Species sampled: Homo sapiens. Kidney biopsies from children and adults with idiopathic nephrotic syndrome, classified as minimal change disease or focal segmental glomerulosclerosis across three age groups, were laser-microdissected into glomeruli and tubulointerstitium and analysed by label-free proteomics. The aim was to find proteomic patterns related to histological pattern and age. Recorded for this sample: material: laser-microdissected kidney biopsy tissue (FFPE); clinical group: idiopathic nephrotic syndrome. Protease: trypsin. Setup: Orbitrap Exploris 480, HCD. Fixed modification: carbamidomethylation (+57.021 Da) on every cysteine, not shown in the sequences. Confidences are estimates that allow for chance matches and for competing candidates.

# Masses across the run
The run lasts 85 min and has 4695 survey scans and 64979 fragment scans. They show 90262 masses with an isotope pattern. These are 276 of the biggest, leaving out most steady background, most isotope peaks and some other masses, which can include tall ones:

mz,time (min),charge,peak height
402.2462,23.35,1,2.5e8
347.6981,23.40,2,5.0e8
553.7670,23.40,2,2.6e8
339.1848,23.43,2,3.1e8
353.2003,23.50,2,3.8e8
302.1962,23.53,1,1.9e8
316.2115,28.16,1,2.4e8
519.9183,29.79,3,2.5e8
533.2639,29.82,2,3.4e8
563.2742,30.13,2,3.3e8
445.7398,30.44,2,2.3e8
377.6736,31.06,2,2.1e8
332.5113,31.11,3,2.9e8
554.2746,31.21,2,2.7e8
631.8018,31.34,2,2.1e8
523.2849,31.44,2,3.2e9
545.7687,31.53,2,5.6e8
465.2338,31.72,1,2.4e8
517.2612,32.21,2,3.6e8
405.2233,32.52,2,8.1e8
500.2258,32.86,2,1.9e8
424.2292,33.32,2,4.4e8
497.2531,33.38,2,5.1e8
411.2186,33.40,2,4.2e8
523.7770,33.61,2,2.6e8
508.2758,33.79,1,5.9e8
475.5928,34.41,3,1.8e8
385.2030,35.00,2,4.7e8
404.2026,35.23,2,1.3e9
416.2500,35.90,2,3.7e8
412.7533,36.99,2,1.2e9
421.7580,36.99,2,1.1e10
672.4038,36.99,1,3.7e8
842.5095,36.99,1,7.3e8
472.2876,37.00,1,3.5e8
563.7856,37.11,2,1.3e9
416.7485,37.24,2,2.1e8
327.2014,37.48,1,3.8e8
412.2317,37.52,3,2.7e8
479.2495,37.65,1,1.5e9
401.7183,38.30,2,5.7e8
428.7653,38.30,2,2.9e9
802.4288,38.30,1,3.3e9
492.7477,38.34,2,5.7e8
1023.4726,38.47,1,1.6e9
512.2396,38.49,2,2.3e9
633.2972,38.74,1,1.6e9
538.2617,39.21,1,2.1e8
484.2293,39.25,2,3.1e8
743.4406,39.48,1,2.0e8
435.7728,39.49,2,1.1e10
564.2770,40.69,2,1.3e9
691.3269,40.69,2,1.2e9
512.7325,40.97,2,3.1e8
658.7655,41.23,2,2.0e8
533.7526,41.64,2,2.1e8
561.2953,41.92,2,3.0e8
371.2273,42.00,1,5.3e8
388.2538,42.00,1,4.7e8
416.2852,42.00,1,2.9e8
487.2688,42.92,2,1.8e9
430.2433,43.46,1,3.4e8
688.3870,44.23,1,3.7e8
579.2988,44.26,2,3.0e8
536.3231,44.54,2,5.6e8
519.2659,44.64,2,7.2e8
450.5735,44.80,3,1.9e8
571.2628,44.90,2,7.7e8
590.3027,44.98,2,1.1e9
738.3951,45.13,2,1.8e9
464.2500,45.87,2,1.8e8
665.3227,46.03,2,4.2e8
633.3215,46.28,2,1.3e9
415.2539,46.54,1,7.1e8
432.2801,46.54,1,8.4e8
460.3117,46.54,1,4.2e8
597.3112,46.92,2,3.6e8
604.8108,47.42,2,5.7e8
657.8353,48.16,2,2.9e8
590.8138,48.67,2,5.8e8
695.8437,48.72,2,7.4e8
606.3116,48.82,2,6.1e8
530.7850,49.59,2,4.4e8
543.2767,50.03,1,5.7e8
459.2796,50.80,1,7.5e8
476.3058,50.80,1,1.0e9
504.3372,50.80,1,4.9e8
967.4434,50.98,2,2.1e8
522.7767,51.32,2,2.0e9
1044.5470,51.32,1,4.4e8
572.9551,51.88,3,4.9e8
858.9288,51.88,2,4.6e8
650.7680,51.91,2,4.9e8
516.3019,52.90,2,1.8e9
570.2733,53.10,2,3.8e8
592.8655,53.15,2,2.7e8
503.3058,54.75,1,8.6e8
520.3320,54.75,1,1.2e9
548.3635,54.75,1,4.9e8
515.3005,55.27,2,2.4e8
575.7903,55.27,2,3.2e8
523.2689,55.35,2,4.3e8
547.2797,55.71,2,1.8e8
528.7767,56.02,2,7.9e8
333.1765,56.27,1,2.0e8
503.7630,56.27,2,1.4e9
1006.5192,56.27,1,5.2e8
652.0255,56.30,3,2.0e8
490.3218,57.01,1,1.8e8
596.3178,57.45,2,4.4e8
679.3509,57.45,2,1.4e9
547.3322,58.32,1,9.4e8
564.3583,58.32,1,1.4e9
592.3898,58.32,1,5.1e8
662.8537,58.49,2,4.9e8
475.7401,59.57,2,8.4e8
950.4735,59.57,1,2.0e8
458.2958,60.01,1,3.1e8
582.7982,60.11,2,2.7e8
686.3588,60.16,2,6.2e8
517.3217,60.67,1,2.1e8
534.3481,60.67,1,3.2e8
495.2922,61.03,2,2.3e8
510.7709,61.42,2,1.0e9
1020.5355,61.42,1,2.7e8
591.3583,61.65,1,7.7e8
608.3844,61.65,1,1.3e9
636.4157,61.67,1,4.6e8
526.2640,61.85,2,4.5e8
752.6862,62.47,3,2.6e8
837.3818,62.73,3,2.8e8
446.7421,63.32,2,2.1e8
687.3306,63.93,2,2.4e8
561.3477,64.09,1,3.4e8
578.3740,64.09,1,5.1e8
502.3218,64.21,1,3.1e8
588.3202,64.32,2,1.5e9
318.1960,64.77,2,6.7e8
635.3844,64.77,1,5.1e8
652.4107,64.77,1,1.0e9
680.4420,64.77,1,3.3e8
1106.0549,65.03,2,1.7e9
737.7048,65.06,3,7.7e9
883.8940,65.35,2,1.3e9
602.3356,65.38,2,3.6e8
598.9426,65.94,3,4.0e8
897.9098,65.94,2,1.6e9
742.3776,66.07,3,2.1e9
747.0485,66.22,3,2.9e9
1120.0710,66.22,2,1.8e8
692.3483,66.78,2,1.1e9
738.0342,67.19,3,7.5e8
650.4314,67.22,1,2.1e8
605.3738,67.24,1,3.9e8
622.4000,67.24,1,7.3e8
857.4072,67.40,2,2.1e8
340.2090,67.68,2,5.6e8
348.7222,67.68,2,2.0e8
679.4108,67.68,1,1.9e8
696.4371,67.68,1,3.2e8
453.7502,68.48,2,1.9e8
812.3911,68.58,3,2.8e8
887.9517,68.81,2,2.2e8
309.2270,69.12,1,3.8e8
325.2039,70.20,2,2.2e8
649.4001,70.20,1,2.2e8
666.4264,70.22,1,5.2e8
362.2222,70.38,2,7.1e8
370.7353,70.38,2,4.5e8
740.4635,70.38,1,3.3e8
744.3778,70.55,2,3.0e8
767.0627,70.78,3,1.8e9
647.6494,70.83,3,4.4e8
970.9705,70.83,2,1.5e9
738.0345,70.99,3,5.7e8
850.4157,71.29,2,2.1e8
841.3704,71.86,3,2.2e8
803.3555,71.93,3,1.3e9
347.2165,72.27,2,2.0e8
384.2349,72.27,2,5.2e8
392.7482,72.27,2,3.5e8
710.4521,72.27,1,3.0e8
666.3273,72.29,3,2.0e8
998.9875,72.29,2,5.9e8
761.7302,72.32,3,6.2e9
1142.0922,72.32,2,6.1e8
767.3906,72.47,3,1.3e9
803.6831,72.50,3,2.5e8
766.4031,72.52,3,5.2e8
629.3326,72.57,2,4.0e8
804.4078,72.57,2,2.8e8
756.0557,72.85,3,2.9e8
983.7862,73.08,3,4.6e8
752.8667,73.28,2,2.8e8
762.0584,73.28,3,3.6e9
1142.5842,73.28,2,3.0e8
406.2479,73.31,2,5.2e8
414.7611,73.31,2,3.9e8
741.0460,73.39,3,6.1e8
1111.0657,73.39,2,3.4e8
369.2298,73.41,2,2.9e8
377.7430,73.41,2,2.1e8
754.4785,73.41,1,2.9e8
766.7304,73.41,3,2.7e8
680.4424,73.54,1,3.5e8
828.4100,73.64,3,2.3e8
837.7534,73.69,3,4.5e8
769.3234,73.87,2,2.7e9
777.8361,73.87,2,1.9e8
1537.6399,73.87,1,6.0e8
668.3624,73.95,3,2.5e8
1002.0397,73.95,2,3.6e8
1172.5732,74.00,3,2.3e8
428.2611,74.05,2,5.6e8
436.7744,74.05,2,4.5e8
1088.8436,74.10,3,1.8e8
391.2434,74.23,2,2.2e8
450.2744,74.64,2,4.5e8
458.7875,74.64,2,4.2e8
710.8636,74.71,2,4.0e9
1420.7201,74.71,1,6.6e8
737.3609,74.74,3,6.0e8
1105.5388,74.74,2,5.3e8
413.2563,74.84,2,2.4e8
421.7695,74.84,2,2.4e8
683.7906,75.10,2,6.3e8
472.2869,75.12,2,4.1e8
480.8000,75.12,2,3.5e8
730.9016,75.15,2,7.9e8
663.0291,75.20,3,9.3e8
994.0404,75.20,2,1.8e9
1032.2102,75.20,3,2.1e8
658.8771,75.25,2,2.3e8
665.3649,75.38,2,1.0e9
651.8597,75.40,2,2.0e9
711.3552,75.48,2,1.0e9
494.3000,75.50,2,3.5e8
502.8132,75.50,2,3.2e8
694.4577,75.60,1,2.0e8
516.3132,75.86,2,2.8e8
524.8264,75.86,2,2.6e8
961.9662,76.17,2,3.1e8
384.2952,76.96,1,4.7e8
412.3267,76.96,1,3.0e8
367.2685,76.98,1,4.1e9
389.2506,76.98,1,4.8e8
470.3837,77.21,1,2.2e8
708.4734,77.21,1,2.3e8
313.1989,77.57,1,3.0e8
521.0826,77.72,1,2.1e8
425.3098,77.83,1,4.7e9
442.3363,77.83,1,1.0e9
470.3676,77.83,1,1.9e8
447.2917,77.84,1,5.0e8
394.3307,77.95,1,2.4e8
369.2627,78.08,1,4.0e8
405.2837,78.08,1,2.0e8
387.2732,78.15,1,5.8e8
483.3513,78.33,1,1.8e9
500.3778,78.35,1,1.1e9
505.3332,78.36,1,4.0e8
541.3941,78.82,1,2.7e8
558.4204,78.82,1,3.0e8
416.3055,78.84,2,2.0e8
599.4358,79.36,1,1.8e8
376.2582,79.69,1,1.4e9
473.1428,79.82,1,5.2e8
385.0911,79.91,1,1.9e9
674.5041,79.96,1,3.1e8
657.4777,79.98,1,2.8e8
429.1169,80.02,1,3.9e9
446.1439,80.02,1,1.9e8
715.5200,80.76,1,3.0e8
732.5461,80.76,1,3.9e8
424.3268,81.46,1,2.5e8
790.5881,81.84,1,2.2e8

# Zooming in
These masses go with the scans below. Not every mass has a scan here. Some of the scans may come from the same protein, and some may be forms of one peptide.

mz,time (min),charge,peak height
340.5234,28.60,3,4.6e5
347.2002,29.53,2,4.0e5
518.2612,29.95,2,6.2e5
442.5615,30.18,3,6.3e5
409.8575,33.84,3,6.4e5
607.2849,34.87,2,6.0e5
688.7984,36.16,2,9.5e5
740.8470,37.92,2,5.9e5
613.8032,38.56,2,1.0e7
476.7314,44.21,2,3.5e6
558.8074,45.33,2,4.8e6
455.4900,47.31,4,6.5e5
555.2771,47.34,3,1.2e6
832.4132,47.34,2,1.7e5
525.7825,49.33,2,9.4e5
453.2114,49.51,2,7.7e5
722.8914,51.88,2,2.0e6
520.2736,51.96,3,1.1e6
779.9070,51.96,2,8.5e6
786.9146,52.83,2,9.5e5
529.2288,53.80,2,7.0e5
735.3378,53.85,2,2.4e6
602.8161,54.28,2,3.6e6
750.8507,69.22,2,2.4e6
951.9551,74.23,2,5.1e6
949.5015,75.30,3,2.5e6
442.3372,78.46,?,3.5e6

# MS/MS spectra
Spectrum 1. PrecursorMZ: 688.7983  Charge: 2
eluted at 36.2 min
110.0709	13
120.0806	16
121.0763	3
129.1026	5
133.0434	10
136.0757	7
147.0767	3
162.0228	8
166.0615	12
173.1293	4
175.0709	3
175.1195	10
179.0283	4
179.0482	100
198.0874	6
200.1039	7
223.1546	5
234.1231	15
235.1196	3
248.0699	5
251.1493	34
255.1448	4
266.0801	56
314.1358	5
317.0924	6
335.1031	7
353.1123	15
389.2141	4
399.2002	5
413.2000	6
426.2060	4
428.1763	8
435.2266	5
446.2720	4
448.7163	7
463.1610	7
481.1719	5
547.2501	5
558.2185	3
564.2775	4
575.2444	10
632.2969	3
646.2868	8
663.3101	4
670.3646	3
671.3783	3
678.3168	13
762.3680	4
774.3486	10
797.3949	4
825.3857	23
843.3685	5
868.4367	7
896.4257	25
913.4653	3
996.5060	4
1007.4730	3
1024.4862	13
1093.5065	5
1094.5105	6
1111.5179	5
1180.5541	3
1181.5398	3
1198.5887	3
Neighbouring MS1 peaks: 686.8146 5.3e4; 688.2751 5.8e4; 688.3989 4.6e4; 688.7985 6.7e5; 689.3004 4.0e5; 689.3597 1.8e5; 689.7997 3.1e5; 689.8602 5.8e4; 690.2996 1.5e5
Suggested sequence: LHPTDNFAQSSC
P(correct): 0.99
Next best: none
Assigned peaks:
179.05  y1
266.08  y2
251.15  b2
896.43  b8
825.39  b7
120.08  F immonium
353.11  y3
110.07  H immonium
678.32  b6
1024.49  b9
575.24  internal PTDNF
133.04  C(cam) immonium
646.29  internal PTDNFA
428.18  internal PTDN
868.44  a8
200.10  internal AQ
463.16  y4-H2O
335.10  y3-H2O
448.72  b8++
413.20  b7++
1094.51  b10-H2O M+1
547.25  b10-H2O++
1111.52  b10
1093.51  b10-H2O
223.15  a2
314.14  internal PTD
248.07  y2-H2O
481.17  y4
797.39  a7
564.28  b5
175.07  internal SS
235.12  internal HP
147.08  internal SS-CO

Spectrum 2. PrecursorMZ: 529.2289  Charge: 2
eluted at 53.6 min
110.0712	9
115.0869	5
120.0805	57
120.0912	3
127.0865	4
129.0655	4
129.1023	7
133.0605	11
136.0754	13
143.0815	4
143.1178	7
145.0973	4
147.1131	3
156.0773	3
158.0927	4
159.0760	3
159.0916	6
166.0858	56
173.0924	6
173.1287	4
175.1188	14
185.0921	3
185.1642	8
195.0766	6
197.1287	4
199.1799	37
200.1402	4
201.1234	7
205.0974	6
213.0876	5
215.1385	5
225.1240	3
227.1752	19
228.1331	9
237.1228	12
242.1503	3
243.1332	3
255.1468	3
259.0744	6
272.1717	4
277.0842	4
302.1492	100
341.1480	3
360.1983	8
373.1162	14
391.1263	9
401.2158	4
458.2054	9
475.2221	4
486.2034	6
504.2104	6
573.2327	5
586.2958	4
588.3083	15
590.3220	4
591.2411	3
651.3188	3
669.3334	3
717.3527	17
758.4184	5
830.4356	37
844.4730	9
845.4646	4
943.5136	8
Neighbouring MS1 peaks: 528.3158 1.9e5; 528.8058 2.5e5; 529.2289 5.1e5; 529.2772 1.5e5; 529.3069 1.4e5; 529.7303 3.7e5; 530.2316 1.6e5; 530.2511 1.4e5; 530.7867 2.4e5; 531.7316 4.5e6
Suggested sequence: EM[+15.9949]NLSETAF
P(correct): 0.99
Next best: none
Assigned peaks:
120.08  F immonium
166.09  y1
373.12  b3-H2O
237.12  y2
391.13  b3
259.07  b2-H2O
486.20  b4-H2O
504.21  b4
573.23  b5-H2O
213.09  b2-CH4SO
277.08  b2
591.24  b5

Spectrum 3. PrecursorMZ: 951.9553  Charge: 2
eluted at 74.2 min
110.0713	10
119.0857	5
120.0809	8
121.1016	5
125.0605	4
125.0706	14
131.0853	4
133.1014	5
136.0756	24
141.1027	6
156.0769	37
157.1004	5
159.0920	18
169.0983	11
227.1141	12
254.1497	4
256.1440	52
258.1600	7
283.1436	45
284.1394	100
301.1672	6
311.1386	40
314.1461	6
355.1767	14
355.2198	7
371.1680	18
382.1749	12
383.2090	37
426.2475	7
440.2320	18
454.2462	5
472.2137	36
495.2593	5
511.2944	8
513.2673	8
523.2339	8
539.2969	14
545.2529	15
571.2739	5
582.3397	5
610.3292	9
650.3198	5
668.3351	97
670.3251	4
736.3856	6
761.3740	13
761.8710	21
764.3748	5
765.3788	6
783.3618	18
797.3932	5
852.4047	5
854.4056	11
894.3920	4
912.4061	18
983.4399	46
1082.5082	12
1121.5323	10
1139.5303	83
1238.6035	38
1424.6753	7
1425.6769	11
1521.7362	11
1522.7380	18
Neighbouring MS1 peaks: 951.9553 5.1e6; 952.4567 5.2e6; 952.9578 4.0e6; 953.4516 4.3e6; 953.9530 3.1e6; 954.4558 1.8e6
Suggested sequence: YFAPWVGVAEDPVTGSAH
P(correct): 0.99
Next best: none
Assigned peaks:
284.14  internal PW
668.34  y7
1139.53  y12
256.14  internal PW-CO
983.44  y10
283.14  a2
311.14  b2
1238.60  y13
156.08  y1
383.21  internal PWV
472.21  y5
136.08  Y immonium
761.87  y15++ M+1
1522.74  y15 M+1
440.23  internal PWVG
159.09  W immonium
783.36  y8
912.41  y9
371.17  y4
355.18  internal APW
539.30  internal PWVGV
761.37  y15++
227.11  y2
1082.51  y11
382.17  b3
169.10  internal AP
1521.74  y15
1425.68  y14 M+1
1121.53  y12-H2O
110.07  H immonium
610.33  internal PWVGVA
513.27  internal PVTGSA
120.08  F immonium
1424.68  y14
736.39  a6
314.15  y3
141.10  internal AP-CO
454.25  internal APWV
650.32  y7-H2O
764.37  b6
894.39  y9-H2O

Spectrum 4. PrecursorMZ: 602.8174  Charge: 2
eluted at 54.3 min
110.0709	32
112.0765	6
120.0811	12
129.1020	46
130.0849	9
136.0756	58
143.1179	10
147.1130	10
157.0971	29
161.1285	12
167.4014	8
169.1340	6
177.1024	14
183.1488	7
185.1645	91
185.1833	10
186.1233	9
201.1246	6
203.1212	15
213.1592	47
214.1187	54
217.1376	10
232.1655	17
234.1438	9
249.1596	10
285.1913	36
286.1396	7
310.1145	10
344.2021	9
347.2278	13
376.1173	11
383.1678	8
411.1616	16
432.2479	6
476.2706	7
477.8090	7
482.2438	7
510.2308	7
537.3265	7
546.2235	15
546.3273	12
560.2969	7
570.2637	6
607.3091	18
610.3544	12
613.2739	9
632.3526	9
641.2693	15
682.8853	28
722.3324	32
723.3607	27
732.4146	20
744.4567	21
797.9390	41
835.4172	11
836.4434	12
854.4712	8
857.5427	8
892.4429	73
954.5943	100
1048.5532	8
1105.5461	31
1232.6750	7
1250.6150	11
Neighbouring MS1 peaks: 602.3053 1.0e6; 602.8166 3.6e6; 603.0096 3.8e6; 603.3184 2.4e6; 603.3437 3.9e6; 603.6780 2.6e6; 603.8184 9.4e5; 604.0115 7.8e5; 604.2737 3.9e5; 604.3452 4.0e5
Suggested sequence: VGGVGIDMEISK
P(correct): 0.99
Next best: none
Assigned peaks:
892.44  y8
214.12  b3
129.10  a2
722.33  y6
1105.55  y11
157.10  b2
607.31  y5
347.23  y3
376.12  internal DME
835.42  y7
147.11  y1
234.14  y2
130.08  y1-NH3
186.12  a3
476.27  y4
286.14  internal GID

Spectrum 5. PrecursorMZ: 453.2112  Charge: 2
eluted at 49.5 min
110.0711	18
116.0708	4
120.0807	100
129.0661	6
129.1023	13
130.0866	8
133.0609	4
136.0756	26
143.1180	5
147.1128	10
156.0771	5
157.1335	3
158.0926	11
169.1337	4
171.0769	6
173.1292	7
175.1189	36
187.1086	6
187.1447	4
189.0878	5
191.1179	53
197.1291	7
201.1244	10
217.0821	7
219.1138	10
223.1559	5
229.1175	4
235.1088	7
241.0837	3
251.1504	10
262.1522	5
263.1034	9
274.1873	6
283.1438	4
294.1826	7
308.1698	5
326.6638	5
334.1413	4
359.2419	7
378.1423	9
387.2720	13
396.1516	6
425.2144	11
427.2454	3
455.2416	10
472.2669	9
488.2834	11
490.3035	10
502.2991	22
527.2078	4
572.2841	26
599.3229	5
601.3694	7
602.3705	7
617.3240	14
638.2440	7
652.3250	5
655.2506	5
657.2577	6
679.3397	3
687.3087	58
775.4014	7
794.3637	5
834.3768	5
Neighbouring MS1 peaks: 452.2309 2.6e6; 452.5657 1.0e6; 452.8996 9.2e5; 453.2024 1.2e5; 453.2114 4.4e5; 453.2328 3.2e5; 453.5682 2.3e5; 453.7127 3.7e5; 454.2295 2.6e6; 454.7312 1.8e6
Suggested sequence: AFDFYSR
P(correct): 0.99
Next best: none
Assigned peaks:
120.08  F immonium
687.31  y5
191.12  a2
175.12  y1
572.28  y4
136.08  Y immonium
425.21  y3
158.09  y1-NH3
219.11  b2
263.10  internal FD
235.11  internal FD-CO
834.38  y6
262.15  y2
334.14  b3

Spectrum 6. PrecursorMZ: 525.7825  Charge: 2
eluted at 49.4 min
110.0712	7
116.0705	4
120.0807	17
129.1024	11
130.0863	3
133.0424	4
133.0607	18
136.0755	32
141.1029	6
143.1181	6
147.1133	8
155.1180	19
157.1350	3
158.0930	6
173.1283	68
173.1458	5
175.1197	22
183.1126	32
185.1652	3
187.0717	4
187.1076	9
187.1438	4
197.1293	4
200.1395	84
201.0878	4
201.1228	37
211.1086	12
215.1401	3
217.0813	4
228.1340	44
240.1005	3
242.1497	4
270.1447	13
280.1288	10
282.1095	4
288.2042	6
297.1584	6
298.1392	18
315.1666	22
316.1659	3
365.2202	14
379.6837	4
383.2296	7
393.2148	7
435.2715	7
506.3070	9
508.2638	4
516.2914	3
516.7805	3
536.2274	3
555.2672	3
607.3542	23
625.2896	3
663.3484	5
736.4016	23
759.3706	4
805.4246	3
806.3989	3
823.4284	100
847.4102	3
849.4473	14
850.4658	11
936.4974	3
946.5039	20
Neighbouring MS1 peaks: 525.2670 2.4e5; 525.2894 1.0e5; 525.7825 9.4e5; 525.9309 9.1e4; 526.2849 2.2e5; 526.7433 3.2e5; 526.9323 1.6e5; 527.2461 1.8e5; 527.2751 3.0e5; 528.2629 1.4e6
Suggested sequence: NLSETAFIR
P(correct): 0.99
Next best: none
Assigned peaks:
823.43  y7
200.14  a2
173.13  internal LS-CO
228.13  b2
201.12  internal LS
183.11  internal LS-H2O
736.40  y6
607.35  y5
175.12  y1
315.17  b3
298.14  b3-NH3
120.08  F immonium
211.11  b2-NH3
506.31  y4
435.27  y3
158.09  y1-NH3
297.16  b3-H2O
288.20  y2
217.08  internal SE
516.78  prec-H2O++
805.42  y7-H2O
806.40  y7-NH3

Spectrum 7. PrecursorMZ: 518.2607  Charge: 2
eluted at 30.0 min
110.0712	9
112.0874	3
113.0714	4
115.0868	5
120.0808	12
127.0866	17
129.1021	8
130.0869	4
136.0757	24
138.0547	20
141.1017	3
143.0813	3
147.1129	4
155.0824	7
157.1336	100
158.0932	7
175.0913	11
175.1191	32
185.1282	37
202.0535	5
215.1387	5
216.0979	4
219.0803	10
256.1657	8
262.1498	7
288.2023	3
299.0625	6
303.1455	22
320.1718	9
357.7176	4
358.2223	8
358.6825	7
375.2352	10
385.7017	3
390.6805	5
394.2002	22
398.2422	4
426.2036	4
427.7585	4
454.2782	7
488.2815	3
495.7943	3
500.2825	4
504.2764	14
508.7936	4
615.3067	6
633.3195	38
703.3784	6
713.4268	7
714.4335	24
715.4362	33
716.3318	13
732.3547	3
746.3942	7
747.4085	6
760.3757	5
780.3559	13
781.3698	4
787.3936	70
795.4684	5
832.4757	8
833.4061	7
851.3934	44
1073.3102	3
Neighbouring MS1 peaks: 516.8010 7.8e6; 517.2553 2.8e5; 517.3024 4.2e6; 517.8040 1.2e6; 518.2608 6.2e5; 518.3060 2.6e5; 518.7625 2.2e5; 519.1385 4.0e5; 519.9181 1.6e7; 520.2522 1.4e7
Suggested sequence: AIAM[+15.9949]EEISR
P(correct): 0.99
Next best: none
Assigned peaks:
157.13  a2
787.39  y7-CH4SO
851.39  y7
633.32  y5
185.13  b2
175.12  y1
394.20  y7-CH4SO++
504.28  y4
780.36  y6
375.24  y3
219.08  internal AM[+15.9949]
256.17  b3
158.09  y1-NH3
358.68  y6-CH4SO++
262.15  y2
615.31  y5-H2O
390.68  y6++
426.20  y7++
112.09  R-NH3 immonium

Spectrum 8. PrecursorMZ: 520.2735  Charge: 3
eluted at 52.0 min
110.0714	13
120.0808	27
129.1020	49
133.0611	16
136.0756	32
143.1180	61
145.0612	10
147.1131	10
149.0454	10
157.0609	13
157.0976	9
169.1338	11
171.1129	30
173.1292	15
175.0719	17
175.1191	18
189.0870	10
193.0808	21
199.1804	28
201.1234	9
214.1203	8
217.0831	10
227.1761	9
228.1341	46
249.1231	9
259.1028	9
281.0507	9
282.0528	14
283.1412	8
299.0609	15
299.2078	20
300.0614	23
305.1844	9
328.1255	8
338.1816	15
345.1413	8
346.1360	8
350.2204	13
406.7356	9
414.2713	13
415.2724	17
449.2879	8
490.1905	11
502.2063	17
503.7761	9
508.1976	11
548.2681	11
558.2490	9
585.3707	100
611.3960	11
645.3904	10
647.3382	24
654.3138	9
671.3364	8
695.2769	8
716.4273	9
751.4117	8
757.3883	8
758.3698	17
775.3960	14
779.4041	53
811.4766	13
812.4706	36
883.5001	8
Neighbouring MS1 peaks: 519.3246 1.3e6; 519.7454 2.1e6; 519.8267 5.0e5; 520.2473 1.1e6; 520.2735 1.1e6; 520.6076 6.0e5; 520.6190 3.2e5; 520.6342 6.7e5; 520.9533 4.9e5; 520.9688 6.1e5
Suggested sequence: VNTENLLQVENTGK
P(correct): 0.90
Next best: none
Assigned peaks:
129.10  y1-H2O
647.34  y6
758.37  y7-NH3
775.40  y7
548.27  y5
147.11  y1
305.18  y3
558.25  b5
654.31  b6-NH3
671.34  b6
214.12  b2
757.39  y7-H2O

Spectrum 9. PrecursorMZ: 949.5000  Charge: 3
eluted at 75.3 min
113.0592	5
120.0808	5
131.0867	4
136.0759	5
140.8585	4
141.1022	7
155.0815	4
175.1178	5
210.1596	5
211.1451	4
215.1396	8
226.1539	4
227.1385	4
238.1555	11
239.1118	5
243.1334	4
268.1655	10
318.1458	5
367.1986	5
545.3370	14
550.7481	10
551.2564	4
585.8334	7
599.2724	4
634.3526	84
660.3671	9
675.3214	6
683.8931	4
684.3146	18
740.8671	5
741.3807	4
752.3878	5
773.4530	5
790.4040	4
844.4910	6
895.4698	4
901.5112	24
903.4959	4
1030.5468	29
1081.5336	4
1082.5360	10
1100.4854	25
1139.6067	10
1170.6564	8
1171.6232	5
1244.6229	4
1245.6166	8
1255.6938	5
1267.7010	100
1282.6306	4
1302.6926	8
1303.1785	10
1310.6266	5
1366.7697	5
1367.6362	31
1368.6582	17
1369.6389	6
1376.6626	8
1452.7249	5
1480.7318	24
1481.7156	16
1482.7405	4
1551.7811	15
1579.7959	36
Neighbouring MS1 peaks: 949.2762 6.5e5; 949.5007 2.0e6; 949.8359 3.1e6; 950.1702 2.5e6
Suggested sequence: not identified

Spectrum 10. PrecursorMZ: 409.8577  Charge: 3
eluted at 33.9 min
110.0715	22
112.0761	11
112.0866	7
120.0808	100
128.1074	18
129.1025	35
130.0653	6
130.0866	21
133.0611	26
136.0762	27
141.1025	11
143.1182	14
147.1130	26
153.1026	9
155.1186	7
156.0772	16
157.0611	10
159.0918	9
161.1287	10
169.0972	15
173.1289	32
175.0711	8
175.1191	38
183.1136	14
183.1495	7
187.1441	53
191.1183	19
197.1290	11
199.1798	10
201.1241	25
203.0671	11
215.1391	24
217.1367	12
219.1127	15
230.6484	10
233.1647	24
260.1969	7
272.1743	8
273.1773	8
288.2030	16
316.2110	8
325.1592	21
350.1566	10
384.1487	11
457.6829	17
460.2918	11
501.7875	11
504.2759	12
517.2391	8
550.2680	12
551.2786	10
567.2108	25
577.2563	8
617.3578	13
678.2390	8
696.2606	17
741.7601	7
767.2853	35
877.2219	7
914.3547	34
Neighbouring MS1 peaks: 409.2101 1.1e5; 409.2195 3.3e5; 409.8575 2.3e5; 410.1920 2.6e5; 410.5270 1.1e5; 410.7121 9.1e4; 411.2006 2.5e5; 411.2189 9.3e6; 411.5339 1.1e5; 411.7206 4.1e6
Suggested sequence: VTIFAEGCHGH
P(correct): 0.99
Next best: none
Assigned peaks:
120.08  F immonium
767.29  y7
914.35  y8
173.13  a2
567.21  y5
201.12  b2
110.07  H immonium
696.26  y6
457.68  y8++
156.08  y1
183.11  b2-H2O
384.15  y7++
350.16  y3
678.24  y6-H2O

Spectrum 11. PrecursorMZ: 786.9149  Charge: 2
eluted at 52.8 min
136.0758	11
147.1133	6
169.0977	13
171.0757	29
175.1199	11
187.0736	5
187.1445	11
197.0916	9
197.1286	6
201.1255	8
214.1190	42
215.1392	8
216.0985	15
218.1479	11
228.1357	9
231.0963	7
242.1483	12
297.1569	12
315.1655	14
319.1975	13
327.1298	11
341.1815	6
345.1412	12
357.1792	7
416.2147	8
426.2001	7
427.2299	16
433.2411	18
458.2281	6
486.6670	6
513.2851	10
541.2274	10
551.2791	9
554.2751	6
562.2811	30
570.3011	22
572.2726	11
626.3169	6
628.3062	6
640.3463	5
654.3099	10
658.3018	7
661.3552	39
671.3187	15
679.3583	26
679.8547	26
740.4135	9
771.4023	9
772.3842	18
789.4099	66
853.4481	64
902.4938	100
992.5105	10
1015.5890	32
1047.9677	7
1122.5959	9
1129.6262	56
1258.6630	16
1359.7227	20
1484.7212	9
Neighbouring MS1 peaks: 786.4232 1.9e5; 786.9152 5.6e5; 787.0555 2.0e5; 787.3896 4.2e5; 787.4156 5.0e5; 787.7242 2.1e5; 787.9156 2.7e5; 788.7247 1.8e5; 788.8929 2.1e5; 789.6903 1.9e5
Suggested sequence: unassigned

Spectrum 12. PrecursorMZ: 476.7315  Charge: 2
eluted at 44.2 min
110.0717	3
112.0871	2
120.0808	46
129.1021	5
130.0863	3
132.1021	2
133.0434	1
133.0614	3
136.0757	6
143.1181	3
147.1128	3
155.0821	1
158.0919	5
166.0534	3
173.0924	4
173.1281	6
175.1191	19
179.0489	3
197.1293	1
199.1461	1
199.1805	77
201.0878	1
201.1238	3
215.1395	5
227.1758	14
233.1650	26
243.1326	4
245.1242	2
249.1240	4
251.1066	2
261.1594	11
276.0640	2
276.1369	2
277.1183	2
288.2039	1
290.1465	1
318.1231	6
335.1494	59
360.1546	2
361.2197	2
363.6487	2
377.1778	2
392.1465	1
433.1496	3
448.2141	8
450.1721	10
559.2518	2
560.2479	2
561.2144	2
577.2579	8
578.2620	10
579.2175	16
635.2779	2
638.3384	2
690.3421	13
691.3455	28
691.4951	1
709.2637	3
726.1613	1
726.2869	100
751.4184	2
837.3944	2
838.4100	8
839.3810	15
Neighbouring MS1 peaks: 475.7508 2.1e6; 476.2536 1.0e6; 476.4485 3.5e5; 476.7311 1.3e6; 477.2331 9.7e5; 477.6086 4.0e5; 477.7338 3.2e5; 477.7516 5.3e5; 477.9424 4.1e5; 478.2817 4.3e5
Suggested sequence: LIFEDCR
P(correct): 0.99
Next best: none
Assigned peaks:
726.29  y5
199.18  a2
335.15  y2
120.08  F immonium
233.17  internal IF-CO
175.12  y1
579.22  y4
839.38  y6
227.18  b2
261.16  internal IF
450.17  y3
318.12  y2-NH3
158.09  y1-NH3
249.12  internal FE-CO
709.26  y5-NH3
433.15  y3-NH3
277.12  internal FE
363.65  y5++
112.09  R-NH3 immonium
561.21  y4-H2O
276.06  internal DC
133.04  C(cam) immonium
392.15  internal FED

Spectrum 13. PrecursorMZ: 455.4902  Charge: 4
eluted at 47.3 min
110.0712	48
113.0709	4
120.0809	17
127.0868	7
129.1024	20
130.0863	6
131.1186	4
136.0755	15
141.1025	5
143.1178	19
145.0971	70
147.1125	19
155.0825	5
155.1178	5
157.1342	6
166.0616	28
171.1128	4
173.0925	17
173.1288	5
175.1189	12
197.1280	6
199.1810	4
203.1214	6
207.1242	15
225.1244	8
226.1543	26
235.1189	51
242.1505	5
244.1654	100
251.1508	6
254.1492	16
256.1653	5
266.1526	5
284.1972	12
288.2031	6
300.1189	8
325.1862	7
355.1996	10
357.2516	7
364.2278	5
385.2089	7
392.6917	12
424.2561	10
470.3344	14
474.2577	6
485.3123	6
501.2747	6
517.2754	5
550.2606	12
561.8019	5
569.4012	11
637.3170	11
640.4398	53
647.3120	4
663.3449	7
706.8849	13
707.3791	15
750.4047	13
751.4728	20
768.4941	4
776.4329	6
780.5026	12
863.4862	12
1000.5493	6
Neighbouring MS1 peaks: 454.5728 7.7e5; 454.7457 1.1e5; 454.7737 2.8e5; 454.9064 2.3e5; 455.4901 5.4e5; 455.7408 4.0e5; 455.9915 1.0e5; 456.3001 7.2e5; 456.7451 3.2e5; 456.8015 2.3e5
Suggested sequence: TAPHPSDIHLLYTEPK
P(correct): 0.99
Next best: none
Assigned peaks:
244.17  y2
145.10  a2
235.12  internal PH
110.07  H immonium
226.15  y2-H2O
129.10  y1-H2O
147.11  y1
173.09  b2
207.12  internal PH-CO
136.08  Y immonium
706.88  y12++
750.40  y6
863.49  y7
550.26  internal PSDIH
637.32  y5
355.20  y3-H2O
300.12  internal PSD
663.34  internal PSDIHL
1000.55  y8
251.15  internal IH
130.09  y1-NH3
474.26  y4
155.08  b2-H2O
242.15  a3
517.28  y13+++
647.31  internal PHPSDI

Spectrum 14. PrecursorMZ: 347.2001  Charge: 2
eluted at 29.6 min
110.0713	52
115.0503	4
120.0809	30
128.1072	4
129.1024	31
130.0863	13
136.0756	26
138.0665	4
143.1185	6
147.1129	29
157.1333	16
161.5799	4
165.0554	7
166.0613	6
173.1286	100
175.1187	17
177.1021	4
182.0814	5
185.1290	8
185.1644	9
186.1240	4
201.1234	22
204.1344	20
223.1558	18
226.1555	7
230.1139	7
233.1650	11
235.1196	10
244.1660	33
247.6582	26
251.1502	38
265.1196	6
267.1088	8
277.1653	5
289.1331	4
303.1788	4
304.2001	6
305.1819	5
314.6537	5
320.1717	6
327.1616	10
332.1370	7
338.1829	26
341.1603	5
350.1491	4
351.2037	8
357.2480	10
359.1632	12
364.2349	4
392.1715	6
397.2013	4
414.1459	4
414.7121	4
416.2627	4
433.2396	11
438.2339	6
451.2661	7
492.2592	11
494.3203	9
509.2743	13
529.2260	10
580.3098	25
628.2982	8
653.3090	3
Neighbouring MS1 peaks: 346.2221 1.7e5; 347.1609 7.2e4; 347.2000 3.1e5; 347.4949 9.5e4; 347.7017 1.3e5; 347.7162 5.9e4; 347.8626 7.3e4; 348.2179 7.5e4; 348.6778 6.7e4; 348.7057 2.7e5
Suggested sequence: LAASFGK
P(correct): 0.99
Next best: none
Assigned peaks:
129.10  y1-H2O
120.08  F immonium
147.11  y1
580.31  y6
204.13  y2
157.13  a2
130.09  y1-NH3
509.27  y5
351.20  y3
185.13  b2
230.11  internal AAS
438.23  y4
186.12  y2-H2O

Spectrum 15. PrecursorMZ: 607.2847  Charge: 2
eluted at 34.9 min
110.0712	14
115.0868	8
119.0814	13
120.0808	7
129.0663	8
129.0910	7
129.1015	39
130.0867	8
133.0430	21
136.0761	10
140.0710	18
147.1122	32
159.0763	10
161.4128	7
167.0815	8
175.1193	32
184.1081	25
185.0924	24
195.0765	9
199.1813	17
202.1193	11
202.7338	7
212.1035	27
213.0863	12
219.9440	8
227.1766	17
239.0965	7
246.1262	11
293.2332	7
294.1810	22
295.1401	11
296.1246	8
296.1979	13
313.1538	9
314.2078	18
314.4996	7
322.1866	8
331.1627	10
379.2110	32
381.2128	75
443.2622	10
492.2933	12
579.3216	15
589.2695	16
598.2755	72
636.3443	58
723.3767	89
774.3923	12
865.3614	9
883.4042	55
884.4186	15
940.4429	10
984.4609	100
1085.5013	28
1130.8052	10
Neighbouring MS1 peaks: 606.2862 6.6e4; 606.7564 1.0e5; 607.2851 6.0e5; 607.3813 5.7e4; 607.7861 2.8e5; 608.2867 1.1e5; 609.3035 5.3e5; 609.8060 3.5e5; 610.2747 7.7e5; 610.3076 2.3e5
Suggested sequence: QTTCSGSLGFR
P(correct): 0.99
Next best: none
Assigned peaks:
984.46  y9
723.38  y7
598.28  prec-H2O++
636.34  y6
883.40  y8
379.21  y3
175.12  y1
1085.50  y10
212.10  b2-H2O
133.04  C(cam) immonium
579.32  y5
492.29  y4
213.09  b2-NH3
202.12  a2
331.16  b3
313.15  b3-H2O
322.19  y2
120.08  F immonium

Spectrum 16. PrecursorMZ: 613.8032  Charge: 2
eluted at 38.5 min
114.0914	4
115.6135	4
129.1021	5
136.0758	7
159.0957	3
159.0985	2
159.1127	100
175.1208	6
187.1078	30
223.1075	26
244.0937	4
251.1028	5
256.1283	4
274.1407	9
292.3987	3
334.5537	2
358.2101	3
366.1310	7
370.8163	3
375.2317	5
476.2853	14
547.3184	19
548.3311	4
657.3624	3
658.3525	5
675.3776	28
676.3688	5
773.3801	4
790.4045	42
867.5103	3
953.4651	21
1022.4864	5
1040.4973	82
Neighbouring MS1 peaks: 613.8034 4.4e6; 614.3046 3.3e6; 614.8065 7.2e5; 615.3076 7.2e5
Suggested sequence: SVSYDQATSLR
P(correct): 0.99
Next best: none
Assigned peaks:
159.11  a2
1040.50  y9
790.40  y7
187.11  b2
675.38  y6
223.11  internal SY-CO
953.47  y8
547.32  y5
476.29  y4
274.14  b3
136.08  Y immonium
366.13  internal SYD
175.12  y1
375.23  y3
251.10  internal SY
1022.49  y9-H2O
658.35  y6-NH3
256.13  b3-H2O
773.38  y7-NH3
244.09  internal DQ
657.36  y6-H2O
358.21  y3-NH3

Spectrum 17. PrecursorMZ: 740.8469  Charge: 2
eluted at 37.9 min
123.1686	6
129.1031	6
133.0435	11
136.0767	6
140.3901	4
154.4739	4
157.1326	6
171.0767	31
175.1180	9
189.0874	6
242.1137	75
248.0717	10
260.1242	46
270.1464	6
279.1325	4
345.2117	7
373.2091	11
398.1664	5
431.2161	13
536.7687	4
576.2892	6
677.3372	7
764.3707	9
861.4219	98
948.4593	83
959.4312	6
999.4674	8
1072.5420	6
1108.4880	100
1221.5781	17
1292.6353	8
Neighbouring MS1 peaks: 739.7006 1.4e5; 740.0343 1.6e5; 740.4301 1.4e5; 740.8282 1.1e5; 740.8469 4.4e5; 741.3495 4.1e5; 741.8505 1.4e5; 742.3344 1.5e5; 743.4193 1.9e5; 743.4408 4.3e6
Suggested sequence: STALCSPSTCQLR
P(correct): 0.99
Next best: none
Assigned peaks:
1108.49  y9
861.42  y7
948.46  y8
242.11  b3-H2O
260.12  b3
171.08  b2-H2O
1221.58  y10
431.22  y7++
373.21  b4
133.04  C(cam) immonium
248.07  internal CS
175.12  y1
764.37  y6
345.21  a4
677.34  y5
576.29  y4
189.09  b2

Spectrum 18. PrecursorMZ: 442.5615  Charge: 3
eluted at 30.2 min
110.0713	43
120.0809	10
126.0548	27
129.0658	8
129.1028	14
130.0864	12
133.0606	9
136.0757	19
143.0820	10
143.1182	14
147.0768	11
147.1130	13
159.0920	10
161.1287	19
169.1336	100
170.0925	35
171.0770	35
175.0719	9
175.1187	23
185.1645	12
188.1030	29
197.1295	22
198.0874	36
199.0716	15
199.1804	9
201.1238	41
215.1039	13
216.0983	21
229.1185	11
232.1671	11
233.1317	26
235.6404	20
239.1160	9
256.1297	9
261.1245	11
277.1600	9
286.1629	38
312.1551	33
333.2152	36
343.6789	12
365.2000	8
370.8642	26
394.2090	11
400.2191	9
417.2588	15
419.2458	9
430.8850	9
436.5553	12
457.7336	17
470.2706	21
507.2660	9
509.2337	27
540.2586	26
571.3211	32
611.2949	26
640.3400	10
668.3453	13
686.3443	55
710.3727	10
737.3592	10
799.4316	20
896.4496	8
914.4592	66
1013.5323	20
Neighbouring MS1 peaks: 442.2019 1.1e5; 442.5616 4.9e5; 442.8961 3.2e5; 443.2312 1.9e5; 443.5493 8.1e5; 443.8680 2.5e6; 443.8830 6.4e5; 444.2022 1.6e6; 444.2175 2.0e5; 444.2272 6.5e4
Suggested sequence: no confident match

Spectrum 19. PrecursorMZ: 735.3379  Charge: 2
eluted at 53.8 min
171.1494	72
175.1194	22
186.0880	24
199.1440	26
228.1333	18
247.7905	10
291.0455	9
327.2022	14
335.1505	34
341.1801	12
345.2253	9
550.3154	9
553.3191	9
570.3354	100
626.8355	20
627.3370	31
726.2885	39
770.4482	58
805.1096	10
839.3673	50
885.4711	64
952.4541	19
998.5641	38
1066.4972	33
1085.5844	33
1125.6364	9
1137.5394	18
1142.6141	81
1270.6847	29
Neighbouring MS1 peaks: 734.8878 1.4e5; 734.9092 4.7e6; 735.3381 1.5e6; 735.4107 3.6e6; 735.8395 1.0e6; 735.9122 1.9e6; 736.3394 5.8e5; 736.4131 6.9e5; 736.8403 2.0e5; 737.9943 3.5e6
Against scan 12, the neutral mass is about 517.21 Da heavier. Shared peaks include scan 12's y1, y2, y5 and y6.
Suggested sequence: GSSTANLIFEDCR
P(correct): 0.99
Next best: none
Assigned peaks:
839.37  y6
726.29  y5
335.15  y2
1066.50  y8
175.12  y1
952.45  y7
1137.54  y9
Further peaks fit a co-eluting peptide: VVQGSLDSLPQAVR [z=2] - b2 199.14, b3 327.20, y3 345.23, y5 570.34, y7 770.45, y9 998.56, y11 1142.61, y12 1270.68

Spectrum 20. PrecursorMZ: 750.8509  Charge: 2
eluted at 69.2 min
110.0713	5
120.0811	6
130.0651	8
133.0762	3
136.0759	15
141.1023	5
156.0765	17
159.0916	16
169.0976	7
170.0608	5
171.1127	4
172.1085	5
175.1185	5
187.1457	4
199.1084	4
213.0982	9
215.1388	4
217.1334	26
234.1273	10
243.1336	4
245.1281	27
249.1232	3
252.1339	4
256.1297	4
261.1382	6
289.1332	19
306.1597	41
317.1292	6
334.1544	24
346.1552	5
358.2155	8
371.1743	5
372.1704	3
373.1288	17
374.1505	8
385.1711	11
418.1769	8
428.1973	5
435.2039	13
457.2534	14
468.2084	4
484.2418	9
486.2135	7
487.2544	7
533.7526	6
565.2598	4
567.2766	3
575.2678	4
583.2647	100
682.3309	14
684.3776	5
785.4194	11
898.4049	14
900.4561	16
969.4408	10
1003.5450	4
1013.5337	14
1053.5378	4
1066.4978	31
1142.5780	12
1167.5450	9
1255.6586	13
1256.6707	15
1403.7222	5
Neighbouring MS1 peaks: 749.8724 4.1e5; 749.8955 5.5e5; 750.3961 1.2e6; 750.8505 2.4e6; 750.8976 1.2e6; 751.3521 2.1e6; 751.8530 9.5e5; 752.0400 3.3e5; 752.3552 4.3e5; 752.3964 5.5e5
Suggested sequence: WFTPASEVPLCGH
P(correct): 0.99
Next best: none
Assigned peaks:
583.26  y5
306.16  a2
1066.50  y10
334.15  b2
156.08  y1
373.13  y3
159.09  W immonium
898.40  y8
682.33  y6
435.20  b3
385.17  internal PASE
969.44  y9
213.10  y2
1167.55  y11
484.24  internal PASEV
486.21  y4
169.10  internal PA
533.75  y10++
120.08  F immonium
371.17  internal PLC
141.10  internal PA-CO
110.07  H immonium
428.20  internal PLCG
575.27  y11-H2O++
199.11  internal TP
171.11  internal TP-CO
256.13  internal PAS
249.12  internal FT

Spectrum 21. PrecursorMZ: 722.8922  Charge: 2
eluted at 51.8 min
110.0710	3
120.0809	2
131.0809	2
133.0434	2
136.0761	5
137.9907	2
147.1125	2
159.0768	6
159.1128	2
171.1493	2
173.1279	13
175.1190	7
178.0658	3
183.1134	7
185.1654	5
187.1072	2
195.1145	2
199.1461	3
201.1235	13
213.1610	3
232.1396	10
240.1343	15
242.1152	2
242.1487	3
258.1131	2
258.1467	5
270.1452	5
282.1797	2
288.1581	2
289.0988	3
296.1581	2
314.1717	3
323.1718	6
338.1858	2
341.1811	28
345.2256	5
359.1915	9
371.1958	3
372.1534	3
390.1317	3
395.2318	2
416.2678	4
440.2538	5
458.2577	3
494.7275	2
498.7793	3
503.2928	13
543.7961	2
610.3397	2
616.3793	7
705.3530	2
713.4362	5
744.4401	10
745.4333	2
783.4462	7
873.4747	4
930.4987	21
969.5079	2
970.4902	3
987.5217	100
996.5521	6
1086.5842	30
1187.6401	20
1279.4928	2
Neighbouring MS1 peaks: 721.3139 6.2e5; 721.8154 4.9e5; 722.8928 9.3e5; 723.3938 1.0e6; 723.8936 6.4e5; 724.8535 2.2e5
Suggested sequence: ASVTVGGEQISAIGR
P(correct): 0.99
Next best: none
Assigned peaks:
987.52  y10
1086.58  y11
341.18  b4-H2O
930.50  y9
1187.64  y12
240.13  b3-H2O
173.13  internal VT-CO
503.29  y5
201.12  internal VT
232.14  y2
744.44  y7
359.19  b4
175.12  y1
183.11  internal VT-H2O
616.38  y6
159.08  b2
258.15  b3
440.25  b5-H2O
345.23  y3
416.27  y4
873.47  y8
242.15  internal QI
458.26  b5
372.15  internal GGEQ
970.49  y10-NH3
187.11  internal SV
969.51  y10-H2O
159.11  internal SV-CO
543.80  y11++
131.08  a2

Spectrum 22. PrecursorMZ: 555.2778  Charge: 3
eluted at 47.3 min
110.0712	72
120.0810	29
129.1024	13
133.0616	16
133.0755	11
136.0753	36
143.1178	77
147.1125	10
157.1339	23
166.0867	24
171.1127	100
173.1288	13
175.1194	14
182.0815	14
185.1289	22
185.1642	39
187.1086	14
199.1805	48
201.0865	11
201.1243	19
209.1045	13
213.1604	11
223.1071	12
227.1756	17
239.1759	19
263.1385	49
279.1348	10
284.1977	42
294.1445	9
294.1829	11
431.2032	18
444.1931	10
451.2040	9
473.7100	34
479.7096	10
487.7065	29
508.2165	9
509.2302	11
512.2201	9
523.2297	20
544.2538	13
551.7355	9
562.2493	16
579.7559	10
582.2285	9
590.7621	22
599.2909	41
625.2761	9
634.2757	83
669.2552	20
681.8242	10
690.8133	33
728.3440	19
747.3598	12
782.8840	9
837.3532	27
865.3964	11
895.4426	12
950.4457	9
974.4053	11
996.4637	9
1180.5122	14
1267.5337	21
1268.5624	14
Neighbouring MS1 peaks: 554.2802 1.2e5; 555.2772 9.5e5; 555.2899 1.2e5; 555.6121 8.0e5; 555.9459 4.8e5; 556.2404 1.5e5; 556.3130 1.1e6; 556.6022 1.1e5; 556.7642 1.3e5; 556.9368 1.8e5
Suggested sequence: VALLSGGGSGHEPAHAGF
P(correct): 0.99
Next best: none
Assigned peaks:
171.11  b2
634.28  y14++
143.12  a2
110.07  H immonium
199.18  internal LL-CO
284.20  b3
599.29  y6
690.81  y15++
120.08  F immonium
166.09  y1
157.13  internal AL-CO
590.76  y13++
185.13  internal AL
1267.53  y14
201.12  internal LS
728.34  y7
431.20  y4
227.18  internal LL
562.25  y12++
1180.51  y13
209.10  internal AH
173.13  internal LS-CO
747.36  y16++
223.11  y2
865.40  y8
625.28  y14-H2O++
782.88  y17++
294.14  y3

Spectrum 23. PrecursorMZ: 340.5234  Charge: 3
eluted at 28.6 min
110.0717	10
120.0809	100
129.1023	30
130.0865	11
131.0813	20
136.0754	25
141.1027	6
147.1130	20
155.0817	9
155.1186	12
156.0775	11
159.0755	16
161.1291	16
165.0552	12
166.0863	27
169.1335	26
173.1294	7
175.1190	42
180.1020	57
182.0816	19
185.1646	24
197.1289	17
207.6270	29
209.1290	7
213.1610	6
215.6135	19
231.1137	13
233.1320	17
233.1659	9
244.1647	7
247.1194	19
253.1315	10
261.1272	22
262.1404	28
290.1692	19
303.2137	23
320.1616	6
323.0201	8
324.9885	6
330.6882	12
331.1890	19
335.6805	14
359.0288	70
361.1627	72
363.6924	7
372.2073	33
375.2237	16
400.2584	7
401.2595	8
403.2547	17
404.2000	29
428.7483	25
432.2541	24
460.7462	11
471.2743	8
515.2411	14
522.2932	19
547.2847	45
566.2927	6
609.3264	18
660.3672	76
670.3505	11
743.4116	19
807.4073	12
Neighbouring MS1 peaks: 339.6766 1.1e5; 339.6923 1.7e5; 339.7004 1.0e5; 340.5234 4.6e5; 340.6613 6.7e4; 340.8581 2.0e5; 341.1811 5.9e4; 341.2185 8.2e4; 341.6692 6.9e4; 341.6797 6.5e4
Suggested sequence: VIM[+15.9949]VGSGGVGK
P(correct): 0.90
Next best: none
Assigned peaks:
660.37  y8
372.21  y9-CH4SO++
129.10  y1-H2O
404.20  y9++
428.75  y10-CH4SO++
185.16  a2
147.11  y1
807.41  y9
330.69  y8++
460.75  y10++
130.09  y1-NH3
209.13  y5++
213.16  b2

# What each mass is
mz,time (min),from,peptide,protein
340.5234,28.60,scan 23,VIM[+15.9949]VGSGGVGK,RALA (or a close relative)
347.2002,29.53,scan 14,LAASFGK,DLD
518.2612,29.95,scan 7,AIAM[+15.9949]EEISR,ACADS
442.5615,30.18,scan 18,no label,-
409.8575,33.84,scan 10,VTIFAEGCHGH,ETFDH
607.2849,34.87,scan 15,QTTCSGSLGFR,"KRTAP13-4 (or a close relative), a contaminant"
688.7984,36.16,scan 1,LHPTDNFAQSSC,PBLD
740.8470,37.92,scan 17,STALCSPSTCQLR,"KRTAP13-4 (or a close relative), a contaminant"
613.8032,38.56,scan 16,SVSYDQATSLR,CA2
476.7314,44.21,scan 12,LIFEDCR,ACADS (or a close relative)
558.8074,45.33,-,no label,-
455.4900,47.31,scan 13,TAPHPSDIHLLYTEPK,DARS2
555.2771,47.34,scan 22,VALLSGGGSGHEPAHAGF,TKFC
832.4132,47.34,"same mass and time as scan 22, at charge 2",VALLSGGGSGHEPAHAGF,TKFC
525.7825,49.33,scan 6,NLSETAFIR,PBLD
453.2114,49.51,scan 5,AFDFYSR,PBLD
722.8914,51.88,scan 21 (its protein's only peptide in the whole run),ASVTVGGEQISAIGR,DTD1 (rests on one peptide)
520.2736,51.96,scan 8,VNTENLLQVENTGK,PBLD
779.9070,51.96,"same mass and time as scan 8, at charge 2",VNTENLLQVENTGK,PBLD
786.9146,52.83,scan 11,no label,-
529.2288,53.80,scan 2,EM[+15.9949]NLSETAF,PBLD
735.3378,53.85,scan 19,GSSTANLIFEDCR,ACADS
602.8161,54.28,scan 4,VGGVGIDMEISK,DLD
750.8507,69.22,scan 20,WFTPASEVPLCGH,PBLD
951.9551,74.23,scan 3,YFAPWVGVAEDPVTGSAH,PBLD
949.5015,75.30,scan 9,no label,-
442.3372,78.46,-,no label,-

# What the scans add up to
- Scans 1, 2, 3, 5, 6, 8 and 20: 7 peptides of Phenazine biosynthesis-like domain-containing protein (PBLD, P30039). These scans cover residues 41-51, 53-64, 69-81, 179-192 and 210-234 of its 288 residues.
- Scans 4 and 14: 2 peptides of Dihydrolipoyl dehydrogenase, mitochondrial (DLD, P09622). These scans cover residues 248-259 and 499-505 of its 509 residues.
- Scans 7, 12 and 19: 3 peptides of Short-chain specific acyl-CoA dehydrogenase, mitochondrial (ACADS, P16219). These scans cover residues 99-107 and 235-247 of its 412 residues. 1 of the peptides could also come from a close relative.
- Scans 15 and 17: 2 peptides of Keratin-associated protein 13-4 (KRTAP13-4, Q3LI77), a common contaminant. These scans cover residues 32-44 and 78-88 of its 160 residues.